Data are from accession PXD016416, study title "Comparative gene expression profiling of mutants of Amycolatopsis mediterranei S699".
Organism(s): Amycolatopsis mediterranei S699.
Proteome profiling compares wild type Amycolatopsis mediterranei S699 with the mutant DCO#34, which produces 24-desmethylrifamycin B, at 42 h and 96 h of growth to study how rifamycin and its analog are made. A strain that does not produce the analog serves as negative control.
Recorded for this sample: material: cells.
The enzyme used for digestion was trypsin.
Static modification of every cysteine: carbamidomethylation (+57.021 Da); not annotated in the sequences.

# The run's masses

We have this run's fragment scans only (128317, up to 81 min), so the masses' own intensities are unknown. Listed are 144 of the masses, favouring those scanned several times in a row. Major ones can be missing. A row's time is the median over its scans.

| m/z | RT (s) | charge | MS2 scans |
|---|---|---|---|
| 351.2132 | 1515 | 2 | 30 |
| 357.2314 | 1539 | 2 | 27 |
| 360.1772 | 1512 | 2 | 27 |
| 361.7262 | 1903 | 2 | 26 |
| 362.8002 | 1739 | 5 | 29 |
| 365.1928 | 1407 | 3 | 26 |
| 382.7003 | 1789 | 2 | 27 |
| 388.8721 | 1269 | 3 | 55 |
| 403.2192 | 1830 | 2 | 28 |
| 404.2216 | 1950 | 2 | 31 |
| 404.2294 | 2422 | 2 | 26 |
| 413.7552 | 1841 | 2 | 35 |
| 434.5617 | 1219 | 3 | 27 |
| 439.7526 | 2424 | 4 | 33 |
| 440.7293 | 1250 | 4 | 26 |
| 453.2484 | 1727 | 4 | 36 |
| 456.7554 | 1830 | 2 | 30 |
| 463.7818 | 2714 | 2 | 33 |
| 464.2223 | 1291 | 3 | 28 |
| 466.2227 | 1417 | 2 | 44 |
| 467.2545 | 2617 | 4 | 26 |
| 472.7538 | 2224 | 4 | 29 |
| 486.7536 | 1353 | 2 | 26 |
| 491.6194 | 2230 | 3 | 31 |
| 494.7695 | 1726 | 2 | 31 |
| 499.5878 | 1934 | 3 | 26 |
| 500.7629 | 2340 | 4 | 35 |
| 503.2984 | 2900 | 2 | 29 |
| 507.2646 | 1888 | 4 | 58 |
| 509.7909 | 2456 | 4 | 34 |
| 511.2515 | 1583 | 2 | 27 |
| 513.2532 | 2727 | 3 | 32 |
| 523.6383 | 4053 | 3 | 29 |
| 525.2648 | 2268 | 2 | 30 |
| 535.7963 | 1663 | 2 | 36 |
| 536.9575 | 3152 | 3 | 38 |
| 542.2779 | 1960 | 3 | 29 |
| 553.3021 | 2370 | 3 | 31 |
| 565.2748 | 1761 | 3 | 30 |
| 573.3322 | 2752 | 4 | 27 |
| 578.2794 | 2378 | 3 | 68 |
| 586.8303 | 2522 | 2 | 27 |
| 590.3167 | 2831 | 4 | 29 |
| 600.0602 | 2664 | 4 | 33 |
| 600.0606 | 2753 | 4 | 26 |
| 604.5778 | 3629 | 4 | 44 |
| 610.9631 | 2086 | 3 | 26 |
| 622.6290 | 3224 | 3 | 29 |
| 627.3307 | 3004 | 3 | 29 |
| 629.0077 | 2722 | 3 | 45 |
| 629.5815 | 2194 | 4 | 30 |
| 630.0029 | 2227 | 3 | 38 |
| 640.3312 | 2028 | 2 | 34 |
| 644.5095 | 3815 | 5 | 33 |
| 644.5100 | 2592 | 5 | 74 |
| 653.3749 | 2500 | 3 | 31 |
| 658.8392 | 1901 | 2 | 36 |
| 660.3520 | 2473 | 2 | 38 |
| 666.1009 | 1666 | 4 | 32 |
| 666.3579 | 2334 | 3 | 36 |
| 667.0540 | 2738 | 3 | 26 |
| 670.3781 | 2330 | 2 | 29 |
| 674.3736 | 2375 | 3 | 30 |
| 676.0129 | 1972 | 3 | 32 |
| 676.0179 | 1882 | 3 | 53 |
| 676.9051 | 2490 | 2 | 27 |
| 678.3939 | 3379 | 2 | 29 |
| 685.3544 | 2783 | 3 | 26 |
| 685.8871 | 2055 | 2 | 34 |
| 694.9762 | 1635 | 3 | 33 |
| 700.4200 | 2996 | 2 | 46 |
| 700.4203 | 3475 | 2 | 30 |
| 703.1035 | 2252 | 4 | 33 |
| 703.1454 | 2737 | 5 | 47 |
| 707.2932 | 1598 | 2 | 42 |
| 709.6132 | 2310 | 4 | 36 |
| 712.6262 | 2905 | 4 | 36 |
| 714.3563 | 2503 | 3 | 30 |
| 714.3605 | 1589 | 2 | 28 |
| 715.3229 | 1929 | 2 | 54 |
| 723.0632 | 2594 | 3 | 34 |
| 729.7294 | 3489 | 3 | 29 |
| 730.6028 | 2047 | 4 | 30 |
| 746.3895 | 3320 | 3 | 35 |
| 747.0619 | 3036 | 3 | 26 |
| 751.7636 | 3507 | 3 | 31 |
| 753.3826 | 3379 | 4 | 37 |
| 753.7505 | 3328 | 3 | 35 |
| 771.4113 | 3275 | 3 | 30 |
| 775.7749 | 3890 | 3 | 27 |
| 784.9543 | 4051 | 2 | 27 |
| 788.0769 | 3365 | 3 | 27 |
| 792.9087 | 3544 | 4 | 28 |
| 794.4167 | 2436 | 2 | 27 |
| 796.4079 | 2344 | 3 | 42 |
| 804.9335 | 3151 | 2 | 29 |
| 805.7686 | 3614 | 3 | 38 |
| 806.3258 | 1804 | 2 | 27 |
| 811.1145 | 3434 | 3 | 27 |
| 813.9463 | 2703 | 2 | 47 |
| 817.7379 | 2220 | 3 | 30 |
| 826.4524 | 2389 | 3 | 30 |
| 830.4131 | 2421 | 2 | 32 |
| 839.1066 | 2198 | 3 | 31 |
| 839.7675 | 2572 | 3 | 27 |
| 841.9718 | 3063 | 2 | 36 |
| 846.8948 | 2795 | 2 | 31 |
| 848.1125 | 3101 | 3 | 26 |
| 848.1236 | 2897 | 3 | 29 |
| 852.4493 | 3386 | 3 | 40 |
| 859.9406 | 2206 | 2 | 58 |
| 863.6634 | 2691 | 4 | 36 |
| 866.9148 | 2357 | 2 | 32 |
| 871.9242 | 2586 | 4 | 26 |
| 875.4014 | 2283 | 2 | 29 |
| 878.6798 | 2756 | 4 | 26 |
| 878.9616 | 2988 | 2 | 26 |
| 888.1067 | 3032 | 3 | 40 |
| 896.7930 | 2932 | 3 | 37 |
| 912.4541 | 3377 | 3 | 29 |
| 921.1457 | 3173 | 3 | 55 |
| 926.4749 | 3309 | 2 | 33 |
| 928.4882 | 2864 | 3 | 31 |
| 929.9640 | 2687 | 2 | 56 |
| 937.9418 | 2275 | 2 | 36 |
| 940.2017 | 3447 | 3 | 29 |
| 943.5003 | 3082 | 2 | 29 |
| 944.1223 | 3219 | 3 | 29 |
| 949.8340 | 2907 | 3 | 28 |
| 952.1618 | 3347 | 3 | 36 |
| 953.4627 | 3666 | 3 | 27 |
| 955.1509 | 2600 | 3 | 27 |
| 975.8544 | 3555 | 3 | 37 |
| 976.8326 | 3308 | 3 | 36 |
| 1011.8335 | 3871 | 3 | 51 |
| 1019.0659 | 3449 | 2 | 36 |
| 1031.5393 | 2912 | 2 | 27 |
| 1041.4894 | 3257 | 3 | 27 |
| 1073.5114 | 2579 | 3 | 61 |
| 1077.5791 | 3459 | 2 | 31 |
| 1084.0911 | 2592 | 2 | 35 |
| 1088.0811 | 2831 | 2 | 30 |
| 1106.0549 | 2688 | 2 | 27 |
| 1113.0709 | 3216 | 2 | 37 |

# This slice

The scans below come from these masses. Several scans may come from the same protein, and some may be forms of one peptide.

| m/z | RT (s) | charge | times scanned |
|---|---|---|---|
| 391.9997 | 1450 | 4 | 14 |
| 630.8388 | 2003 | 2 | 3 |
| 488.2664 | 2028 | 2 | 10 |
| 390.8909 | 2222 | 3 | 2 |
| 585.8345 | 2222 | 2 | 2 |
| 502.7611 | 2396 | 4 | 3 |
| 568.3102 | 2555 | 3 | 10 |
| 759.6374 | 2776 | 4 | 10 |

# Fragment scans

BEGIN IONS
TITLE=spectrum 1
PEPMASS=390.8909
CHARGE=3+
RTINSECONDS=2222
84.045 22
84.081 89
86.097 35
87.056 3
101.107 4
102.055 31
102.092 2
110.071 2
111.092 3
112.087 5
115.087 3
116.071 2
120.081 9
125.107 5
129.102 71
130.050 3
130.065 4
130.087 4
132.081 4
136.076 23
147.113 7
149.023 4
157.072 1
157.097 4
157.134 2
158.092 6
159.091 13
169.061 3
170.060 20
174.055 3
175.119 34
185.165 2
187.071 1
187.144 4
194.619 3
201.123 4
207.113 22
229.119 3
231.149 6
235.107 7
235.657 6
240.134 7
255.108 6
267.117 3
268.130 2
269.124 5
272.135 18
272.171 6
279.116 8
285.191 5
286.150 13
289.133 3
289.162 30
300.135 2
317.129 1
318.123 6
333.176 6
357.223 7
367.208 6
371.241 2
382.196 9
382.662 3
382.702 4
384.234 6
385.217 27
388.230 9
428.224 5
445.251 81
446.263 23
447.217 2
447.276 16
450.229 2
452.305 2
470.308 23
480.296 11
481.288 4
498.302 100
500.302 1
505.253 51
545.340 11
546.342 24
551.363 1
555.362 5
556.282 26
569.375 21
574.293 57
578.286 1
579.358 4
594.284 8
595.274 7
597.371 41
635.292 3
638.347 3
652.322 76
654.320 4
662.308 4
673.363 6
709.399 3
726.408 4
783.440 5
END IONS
Putative peptide: ERVLVEGVNR - 99%
From: Large ribosomal subunit protein uL24 (rplX, A0A9R0U661)
Matched peaks: 84.05 imm(E-H2O); 86.10 imm(L/I); 87.06 imm(N); 102.06 a1+; 112.09 imm(R-NH3); 129.10 int. GV-CO; 157.10 int. GV; 158.09 y1-NH3+; 169.06 int. EG-H2O; 175.12 y1+; 187.07 int. EG; 194.62 y3++; 201.12 int. VE-CO; 229.12 int. VE; 269.12 b2-NH3+; 272.14 y2-NH3+; 286.15 b2+; 289.16 y2+; 357.22 a3+; 367.21 b3-H2O+; 385.22 b3+; 388.23 y3+; 428.22 y4-NH3+; 445.25 y4+; 470.31 a4+; 480.30 b4-H2O+; 498.30 b4+; 556.28 y5-H2O+; 569.38 a5+; 574.29 y5+; 579.36 b5-H2O+; 597.37 b5+; 673.36 y6+; 726.41 b6+; 783.44 b7+

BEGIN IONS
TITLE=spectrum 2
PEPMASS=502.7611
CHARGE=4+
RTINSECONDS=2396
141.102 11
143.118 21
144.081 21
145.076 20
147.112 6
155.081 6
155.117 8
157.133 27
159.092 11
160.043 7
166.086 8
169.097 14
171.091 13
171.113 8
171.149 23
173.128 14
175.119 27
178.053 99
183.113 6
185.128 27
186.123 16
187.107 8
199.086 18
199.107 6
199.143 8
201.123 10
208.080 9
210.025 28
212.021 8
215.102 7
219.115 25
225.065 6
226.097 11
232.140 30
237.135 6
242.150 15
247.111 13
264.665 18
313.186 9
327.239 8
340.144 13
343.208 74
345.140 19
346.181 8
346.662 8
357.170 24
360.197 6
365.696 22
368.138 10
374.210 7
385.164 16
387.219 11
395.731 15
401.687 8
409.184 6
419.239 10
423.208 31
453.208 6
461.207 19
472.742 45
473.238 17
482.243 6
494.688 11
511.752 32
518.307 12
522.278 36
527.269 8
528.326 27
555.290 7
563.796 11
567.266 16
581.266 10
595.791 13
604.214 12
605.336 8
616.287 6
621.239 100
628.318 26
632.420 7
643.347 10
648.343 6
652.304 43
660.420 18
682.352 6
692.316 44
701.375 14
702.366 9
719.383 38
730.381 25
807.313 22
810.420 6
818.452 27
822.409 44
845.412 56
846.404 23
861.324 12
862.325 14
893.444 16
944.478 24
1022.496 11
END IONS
Putative peptide: APIHVSNVM(ox)VVDSDGKPAR - 99%
From: Large ribosomal subunit protein uL24 (rplX, A0A9R0U661)
Matched peaks: 141.10 a2+; 169.10 b2+; 175.12 y1+; 264.67 y5++; 343.21 y3+; 346.18 int. VM(ox)V; 360.20 b7++; 365.70 y7++; 419.24 b4+; 423.21 y8++; 461.21 int. M(ox)VVD; 472.74 y9++; 518.31 b5+; 522.28 y10++; 528.33 y5+; 563.80 y11-CH4SO++; 595.79 y11++; 605.34 b6+; 643.35 y6+; 648.34 int. PIHVSN; 701.38 b7-H2O+; 719.38 b7+; 730.38 y7+; 818.45 b8+; 845.41 y8+; 944.48 y9+

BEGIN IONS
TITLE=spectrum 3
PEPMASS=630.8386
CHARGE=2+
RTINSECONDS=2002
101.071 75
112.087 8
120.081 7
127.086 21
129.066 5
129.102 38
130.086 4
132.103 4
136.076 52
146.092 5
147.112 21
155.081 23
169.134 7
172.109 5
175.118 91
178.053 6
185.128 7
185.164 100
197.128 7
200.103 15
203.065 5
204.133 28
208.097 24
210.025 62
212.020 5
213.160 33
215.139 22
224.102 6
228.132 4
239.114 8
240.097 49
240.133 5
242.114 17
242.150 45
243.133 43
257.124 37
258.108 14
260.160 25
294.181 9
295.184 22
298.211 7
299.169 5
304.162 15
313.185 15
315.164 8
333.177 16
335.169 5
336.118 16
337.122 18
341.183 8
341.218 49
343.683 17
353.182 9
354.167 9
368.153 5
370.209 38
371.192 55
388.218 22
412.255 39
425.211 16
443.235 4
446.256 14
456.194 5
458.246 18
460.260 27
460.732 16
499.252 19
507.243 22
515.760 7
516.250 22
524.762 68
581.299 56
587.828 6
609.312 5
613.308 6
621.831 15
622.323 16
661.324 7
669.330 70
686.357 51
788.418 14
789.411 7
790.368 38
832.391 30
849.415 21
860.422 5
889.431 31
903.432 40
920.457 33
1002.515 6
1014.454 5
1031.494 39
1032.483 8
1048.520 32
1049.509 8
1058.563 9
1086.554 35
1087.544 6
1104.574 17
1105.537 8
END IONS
Putative peptide: VIQAYPERER - 99%
From: Large ribosomal subunit protein uL24 (rplX, A0A9R0U661)
Matched peaks: 101.07 imm(Q); 112.09 imm(R-NH3); 136.08 imm(Y); 172.11 int. QA-CO; 175.12 y1+; 185.16 a2+; 200.10 int. QA; 213.16 b2+; 242.15 int. IQ; 304.16 y2+; 313.19 int. IQA; 335.17 y5-NH3++; 341.22 b3+; 343.68 y5++; 412.26 b4+; 425.21 y6++; 443.24 y3-NH3+; 460.26 y3+; 460.73 y7++; 515.76 y8-H2O++; 516.25 y8-NH3++; 524.76 y8++; 581.30 y9++; 621.83 prec-H2O++; 622.32 prec-NH3++; 669.33 y5-NH3+; 686.36 y5+; 832.39 y6-NH3+; 849.42 y6+; 903.43 y7-NH3+; 920.46 y7+; 1031.49 y8-NH3+; 1048.52 y8+; 1058.56 a9+; 1086.55 b9+

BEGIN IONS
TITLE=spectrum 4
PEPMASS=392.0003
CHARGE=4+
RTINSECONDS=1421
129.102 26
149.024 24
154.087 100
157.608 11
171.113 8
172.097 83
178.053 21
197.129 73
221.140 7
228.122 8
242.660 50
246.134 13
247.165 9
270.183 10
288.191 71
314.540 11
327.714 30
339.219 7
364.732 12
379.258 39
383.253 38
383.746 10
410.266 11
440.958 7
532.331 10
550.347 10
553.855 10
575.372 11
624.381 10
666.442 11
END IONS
Putative peptide: no reliable match

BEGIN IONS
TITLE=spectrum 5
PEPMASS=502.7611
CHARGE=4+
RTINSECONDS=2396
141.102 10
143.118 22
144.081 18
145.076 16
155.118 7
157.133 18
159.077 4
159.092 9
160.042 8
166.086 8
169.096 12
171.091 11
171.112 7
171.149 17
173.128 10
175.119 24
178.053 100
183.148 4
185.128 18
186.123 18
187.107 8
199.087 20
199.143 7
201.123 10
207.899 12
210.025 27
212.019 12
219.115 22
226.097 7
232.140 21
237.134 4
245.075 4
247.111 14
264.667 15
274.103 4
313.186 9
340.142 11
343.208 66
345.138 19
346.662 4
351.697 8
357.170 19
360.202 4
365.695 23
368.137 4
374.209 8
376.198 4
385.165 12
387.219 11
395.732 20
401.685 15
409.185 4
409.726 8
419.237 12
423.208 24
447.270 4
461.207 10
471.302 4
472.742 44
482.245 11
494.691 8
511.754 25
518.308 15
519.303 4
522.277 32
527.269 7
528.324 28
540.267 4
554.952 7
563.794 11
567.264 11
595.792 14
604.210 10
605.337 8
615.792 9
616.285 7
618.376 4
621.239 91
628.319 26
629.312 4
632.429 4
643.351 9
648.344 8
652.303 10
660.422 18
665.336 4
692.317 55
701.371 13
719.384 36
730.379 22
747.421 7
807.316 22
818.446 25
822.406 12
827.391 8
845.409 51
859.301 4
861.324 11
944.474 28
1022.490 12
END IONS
The same precursor as scan 2 and at about the same time. Shared peaks include scan 2's y7+, y7++, y8+, y8++, y9+, y9++, y10++ and y11++.
Putative peptide: APIHVSNVM(ox)VVDSDGKPAR - 99%
From: Large ribosomal subunit protein uL24 (rplX, A0A9R0U661)
Matched peaks: 141.10 a2+; 169.10 b2+; 175.12 y1+; 264.67 y5++; 343.21 y3+; 365.70 y7++; 409.73 b8++; 419.24 b4+; 423.21 y8++; 447.27 int. PIHV; 461.21 int. M(ox)VVD; 471.30 y4+; 472.74 y9++; 518.31 b5+; 522.28 y10++; 528.32 y5+; 563.79 y11-CH4SO++; 595.79 y11++; 605.34 b6+; 643.35 y6+; 648.34 int. PIHVSN; 701.37 b7-H2O+; 719.38 b7+; 730.38 y7+; 818.45 b8+; 827.39 y8-H2O+; 845.41 y8+; 944.47 y9+

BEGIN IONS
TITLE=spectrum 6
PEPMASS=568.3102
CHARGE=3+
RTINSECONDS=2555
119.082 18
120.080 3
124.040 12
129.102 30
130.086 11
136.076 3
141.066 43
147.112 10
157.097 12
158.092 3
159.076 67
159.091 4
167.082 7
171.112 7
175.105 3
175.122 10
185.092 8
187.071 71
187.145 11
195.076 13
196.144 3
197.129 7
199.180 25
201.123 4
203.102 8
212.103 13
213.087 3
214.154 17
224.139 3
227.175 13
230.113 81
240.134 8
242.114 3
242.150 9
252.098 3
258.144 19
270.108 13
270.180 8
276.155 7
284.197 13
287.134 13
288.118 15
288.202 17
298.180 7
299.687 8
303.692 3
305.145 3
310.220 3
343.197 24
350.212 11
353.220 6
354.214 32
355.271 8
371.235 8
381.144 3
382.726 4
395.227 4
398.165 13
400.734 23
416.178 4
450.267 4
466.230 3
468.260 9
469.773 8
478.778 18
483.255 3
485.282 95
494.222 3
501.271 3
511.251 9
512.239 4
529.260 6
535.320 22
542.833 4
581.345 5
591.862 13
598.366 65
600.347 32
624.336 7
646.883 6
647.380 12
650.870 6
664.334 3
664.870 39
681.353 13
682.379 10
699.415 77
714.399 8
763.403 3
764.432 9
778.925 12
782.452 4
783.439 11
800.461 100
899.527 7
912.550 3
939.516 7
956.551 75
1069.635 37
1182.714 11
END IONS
Putative peptide: unidentified

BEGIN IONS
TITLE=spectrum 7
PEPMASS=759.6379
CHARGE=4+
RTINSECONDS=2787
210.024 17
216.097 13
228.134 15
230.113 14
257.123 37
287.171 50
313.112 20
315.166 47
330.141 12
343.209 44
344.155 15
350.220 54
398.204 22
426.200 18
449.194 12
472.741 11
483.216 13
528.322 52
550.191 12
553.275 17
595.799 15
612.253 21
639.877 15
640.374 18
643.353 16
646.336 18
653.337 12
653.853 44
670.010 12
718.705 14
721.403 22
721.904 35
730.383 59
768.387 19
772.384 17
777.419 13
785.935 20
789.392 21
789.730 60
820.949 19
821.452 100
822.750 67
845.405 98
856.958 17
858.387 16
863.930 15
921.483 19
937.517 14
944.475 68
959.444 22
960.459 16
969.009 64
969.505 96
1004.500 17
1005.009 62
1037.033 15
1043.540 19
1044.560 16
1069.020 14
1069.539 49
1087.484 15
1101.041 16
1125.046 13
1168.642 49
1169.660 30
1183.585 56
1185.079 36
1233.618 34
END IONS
Relative to scan 2, the neutral mass is about 1027.51 Da heavier. The peaks in common include scan 2's y3+, y5+, y6+, y7+, y8+, y9+, y9++ and y11++.
Putative peptide: GAQSGGIVTQEAPIHVSNVM(ox)VVDSDGKPAR - 99%
From: Large ribosomal subunit protein uL24 (rplX, A0A9R0U661)
Matched peaks: 228.13 int. GGI; 257.12 b3+; 315.17 int. SGGI; 330.14 int. QSGG; 343.21 y3+; 344.16 b4+; 350.22 int. IHV; 398.20 int. DGKP; 426.20 int. QEAP; 472.74 y9++; 528.32 y5+; 553.28 b7-H2O+; 595.80 y11++; 643.35 y6+; 646.34 y18+++; 670.01 y19+++; 730.38 y7+; 789.39 y22+++; 845.41 y8+; 863.93 y16++; 944.48 y9+; 969.01 y18++; 969.51 y18++ iso1; 1004.50 y19++; 1037.03 y20-CH4SO++; 1043.54 y10+; 1069.02 y20++; 1183.59 y22++

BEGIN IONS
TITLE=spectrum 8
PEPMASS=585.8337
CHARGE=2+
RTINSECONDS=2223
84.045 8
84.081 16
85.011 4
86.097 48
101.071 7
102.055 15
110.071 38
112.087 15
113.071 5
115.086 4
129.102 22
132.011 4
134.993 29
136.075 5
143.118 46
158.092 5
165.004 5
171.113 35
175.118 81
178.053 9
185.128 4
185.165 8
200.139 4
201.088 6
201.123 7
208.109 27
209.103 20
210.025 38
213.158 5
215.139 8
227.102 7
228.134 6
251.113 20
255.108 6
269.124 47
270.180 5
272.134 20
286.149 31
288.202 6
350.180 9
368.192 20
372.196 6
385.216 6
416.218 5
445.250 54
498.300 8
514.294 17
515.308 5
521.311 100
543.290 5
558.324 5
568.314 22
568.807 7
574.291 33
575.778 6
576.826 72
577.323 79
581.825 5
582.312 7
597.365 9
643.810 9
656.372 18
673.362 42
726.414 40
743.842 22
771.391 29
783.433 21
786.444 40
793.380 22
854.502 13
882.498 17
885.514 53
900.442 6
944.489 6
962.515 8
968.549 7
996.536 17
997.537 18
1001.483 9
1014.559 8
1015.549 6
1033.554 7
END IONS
Same neutral mass as scan 1, at another charge and at about the same time. The peaks in common include that scan's b4+, b5+, b6+, b7+, y1+, y4+, y5+ and y6+.
Putative peptide: ERVLVEGVNR - 99%
From: Large ribosomal subunit protein uL24 (rplX, A0A9R0U661)
Matched peaks: 84.05 imm(E-H2O); 86.10 imm(L/I); 102.06 a1+; 112.09 imm(R-NH3); 158.09 y1-NH3+; 175.12 y1+; 185.17 int. VL-CO; 213.16 int. VL; 269.12 b2-NH3+; 272.13 y2-NH3+; 286.15 b2+; 368.19 b3-NH3+; 385.22 b3+; 445.25 y4+; 498.30 b4+; 521.31 y9++; 574.29 y5+; 576.83 prec-H2O++; 577.32 prec-NH3++; 597.37 b5+; 673.36 y6+; 726.41 b6+; 783.43 b7+; 786.44 y7+; 854.50 a8+; 882.50 b8+; 885.51 y8+; 968.55 a9+; 996.54 b9+; 997.54 b9+ iso1

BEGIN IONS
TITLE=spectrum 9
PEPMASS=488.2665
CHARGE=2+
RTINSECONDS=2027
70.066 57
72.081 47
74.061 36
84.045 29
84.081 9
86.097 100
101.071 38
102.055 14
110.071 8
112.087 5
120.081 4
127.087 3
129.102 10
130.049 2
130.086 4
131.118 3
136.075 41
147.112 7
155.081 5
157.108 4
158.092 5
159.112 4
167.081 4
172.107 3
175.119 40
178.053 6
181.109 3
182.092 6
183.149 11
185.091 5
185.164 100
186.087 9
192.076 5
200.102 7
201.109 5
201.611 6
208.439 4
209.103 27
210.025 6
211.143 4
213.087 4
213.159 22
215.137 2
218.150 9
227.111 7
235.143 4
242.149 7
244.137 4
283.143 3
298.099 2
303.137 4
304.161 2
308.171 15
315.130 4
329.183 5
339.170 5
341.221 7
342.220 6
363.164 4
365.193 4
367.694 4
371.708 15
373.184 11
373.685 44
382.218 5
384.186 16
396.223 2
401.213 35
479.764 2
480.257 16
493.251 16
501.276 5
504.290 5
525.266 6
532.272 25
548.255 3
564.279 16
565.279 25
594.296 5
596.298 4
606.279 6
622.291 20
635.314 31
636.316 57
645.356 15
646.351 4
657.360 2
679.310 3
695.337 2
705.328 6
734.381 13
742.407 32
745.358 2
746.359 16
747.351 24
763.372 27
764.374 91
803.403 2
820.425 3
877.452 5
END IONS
Compared with scan 3, this peptide measures about 285.14 Da lighter. The peaks in common include that scan's b2+, b3+, y1+ and y2+. Moved by the same mass: scan 3's y5+ to 401.21 (y3+ here), y6+ to 564.28 (y4+ here), y7+ to 635.31 (y5+ here), y8+ to 763.37 (y6+ here).
Putative peptide: VIQAYPER - 99%
From: Large ribosomal subunit protein uL24 (rplX, A0A9R0U661)
Matched peaks: 70.07 imm(P); 72.08 imm(V); 84.05 imm(E-H2O); 86.10 imm(L/I); 101.07 imm(Q); 102.06 imm(E); 112.09 imm(R-NH3); 136.08 imm(Y); 157.11 y1-H2O+; 158.09 y1-NH3+; 172.11 int. QA-CO; 175.12 y1+; 185.16 a2+; 200.10 int. QA; 213.16 b2+; 242.15 int. IQ; 304.16 y2+; 341.22 b3+; 363.16 int. QAY; 373.18 y6-H2O++; 384.19 y3-NH3+; 401.21 y3+; 564.28 y4+; 635.31 y5+; 745.36 y6-H2O+; 763.37 y6+
Further peaks fit a co-eluting peptide: AHVGQETPLGQEAK [z=3] - 147.11 y1+; 209.10 b2+; 218.15 y2+; 308.17 b3+; 365.19 b4+; 493.25 b5+; 532.27 y5+; 622.29 b6+; 645.36 y6+; 742.41 y7+

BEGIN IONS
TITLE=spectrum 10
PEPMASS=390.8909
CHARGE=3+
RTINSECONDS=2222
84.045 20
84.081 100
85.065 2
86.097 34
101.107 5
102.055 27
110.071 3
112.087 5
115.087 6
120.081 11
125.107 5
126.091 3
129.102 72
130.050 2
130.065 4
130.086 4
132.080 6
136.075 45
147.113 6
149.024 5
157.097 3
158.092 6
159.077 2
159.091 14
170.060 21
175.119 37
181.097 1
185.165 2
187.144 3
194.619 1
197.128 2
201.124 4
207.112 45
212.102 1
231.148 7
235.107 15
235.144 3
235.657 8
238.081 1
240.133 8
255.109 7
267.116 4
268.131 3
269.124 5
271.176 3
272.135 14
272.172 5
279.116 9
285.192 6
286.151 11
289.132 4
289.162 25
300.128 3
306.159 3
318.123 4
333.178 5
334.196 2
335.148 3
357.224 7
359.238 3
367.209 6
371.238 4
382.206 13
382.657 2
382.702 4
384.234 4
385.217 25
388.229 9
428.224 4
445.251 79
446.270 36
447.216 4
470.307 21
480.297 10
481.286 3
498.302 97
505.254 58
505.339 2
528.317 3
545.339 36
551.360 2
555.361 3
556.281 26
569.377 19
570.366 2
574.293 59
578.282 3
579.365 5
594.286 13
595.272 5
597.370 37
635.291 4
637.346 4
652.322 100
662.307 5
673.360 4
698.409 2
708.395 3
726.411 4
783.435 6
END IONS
Same precursor as scan 1 and at about the same time. The peaks in common include that scan's b7+, y1+, y2+, y3+, y3++, y4+, y5+ and y6+.
Putative peptide: ERVLVEGVNR - 99%
From: Large ribosomal subunit protein uL24 (rplX, A0A9R0U661)
Matched peaks: 84.05 imm(E-H2O); 86.10 imm(L/I); 102.06 a1+; 112.09 imm(R-NH3); 158.09 y1-NH3+; 175.12 y1+; 194.62 y3++; 269.12 b2-NH3+; 272.14 y2-NH3+; 286.15 b2+; 289.16 y2+; 357.22 a3+; 367.21 b3-H2O+; 385.22 b3+; 388.23 y3+; 428.22 y4-NH3+; 445.25 y4+; 470.31 a4+; 498.30 b4+; 556.28 y5-H2O+; 569.38 a5+; 574.29 y5+; 579.37 b5-H2O+; 597.37 b5+; 673.36 y6+; 708.40 b6-H2O+; 726.41 b6+; 783.44 b7+

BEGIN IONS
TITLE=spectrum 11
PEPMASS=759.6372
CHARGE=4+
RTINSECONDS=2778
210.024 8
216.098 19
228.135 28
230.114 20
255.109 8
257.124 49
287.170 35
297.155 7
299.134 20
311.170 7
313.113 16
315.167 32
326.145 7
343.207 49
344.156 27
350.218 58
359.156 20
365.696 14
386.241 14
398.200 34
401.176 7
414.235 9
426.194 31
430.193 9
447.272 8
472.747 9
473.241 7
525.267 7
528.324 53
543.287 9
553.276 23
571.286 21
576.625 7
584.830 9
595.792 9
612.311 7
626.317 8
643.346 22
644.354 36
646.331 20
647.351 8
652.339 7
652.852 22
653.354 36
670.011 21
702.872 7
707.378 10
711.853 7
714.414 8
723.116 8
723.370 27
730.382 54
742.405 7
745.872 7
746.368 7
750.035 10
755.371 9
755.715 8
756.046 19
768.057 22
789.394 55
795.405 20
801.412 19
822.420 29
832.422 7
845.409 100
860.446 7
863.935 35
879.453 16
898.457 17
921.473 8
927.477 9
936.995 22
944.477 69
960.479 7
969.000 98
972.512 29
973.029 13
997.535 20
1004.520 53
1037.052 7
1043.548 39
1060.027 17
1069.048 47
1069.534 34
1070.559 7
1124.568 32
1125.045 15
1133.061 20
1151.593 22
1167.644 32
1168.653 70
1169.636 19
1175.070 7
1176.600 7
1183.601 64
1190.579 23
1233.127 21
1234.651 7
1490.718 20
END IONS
The same precursor as scan 7 and at about the same time. Recurring here: scan 7's y11++, y16++, y18++, y18+++, y19++, y19+++, y22++ and y22+++.
Putative peptide: GAQSGGIVTQEAPIHVSNVM(ox)VVDSDGKPAR - 99%
From: Large ribosomal subunit protein uL24 (rplX, A0A9R0U661)
Matched peaks: 216.10 int. QS; 228.14 int. GGI; 230.11 int. TQ; 257.12 b3+; 315.17 int. SGGI; 326.15 b4-H2O+; 343.21 y3+; 344.16 b4+; 350.22 int. IHV; 359.16 int. TQE; 365.70 y7++; 398.20 int. DGKP; 401.18 b5+; 430.19 int. TQEA; 447.27 int. PIHV; 472.75 y9++; 528.32 y5+; 543.29 a7+; 553.28 b7-H2O+; 571.29 b7+; 595.79 y11++; 626.32 y6-NH3+; 643.35 y6+; 646.33 y18+++; 652.34 b8-H2O+; 670.01 y19+++; 730.38 y7+; 745.87 y14++; 746.37 y14++ iso1; 755.37 prec-NH3++++; 755.72 y21+++; 756.05 y21+++ iso1; 789.39 y22+++; 795.41 y15++; 822.42 y23+++; 845.41 y8+; 863.94 y16++; 898.46 b27+++; 937.00 y18-CH4SO++; 944.48 y9+; 960.48 y18-NH3++; 969.00 y18++; 972.51 y19-CH4SO++; 1004.52 y19++; 1043.55 y10+; 1060.03 y20-H2O++; 1069.05 y20++; 1124.57 y21-NH3++; 1133.06 y21++; 1151.59 y22-CH4SO++; 1175.07 y22-NH3++; 1183.60 y22++; 1190.58 y11+; 1233.13 y23++; 1490.72 y14+

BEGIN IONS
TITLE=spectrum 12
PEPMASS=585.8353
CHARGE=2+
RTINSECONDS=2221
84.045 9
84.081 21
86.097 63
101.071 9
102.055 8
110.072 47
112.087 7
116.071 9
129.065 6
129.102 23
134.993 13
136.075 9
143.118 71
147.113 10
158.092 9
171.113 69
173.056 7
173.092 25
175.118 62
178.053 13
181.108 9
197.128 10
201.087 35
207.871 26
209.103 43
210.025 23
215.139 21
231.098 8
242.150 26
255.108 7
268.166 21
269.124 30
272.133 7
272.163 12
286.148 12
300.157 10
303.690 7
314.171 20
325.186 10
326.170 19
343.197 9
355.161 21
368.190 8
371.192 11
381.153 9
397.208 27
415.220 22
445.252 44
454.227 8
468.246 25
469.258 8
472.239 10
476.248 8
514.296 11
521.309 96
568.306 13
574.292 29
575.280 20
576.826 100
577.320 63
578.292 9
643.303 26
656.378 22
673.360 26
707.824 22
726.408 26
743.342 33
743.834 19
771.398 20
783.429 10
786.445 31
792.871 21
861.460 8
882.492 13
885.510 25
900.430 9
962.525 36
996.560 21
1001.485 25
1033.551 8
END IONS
The same precursor as scan 8 and at about the same time. The peaks in common include scan 8's b8+, y1+, y4+, y5+, y6+, y7+, y8+ and y9++.
Putative peptide: ERVLVEGVNR - 99%
From: Large ribosomal subunit protein uL24 (rplX, A0A9R0U661)
Matched peaks: 84.05 imm(E-H2O); 86.10 imm(L/I); 102.06 a1+; 112.09 imm(R-NH3); 158.09 y1-NH3+; 175.12 y1+; 269.12 b2-NH3+; 272.13 y2-NH3+; 286.15 b2+; 368.19 b3-NH3+; 445.25 y4+; 521.31 y9++; 574.29 y5+; 576.83 prec-H2O++; 577.32 prec-NH3++; 673.36 y6+; 726.41 b6+; 783.43 b7+; 786.45 y7+; 882.49 b8+; 885.51 y8+; 996.56 b9+

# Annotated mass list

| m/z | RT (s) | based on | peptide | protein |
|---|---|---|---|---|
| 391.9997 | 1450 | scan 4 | unknown | - |
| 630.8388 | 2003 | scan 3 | VIQAYPERER | rplX |
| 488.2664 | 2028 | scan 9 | VIQAYPER | rplX |
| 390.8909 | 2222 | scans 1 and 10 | ERVLVEGVNR | rplX |
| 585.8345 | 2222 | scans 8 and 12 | ERVLVEGVNR | rplX |
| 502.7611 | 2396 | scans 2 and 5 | APIHVSNVM(ox)VVDSDGKPAR | rplX |
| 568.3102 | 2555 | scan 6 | unknown | - |
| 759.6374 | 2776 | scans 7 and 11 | GAQSGGIVTQEAPIHVSNVM(ox)VVDSDGKPAR | rplX |

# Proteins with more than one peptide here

- Scans 1, 2, 3, 5, 7, 8, 9, 10, 11 and 12: 5 peptides of Large ribosomal subunit protein uL24 (rplX, A0A9R0U661). These scans cover residues 23-40 and 53-82 of its 104 residues.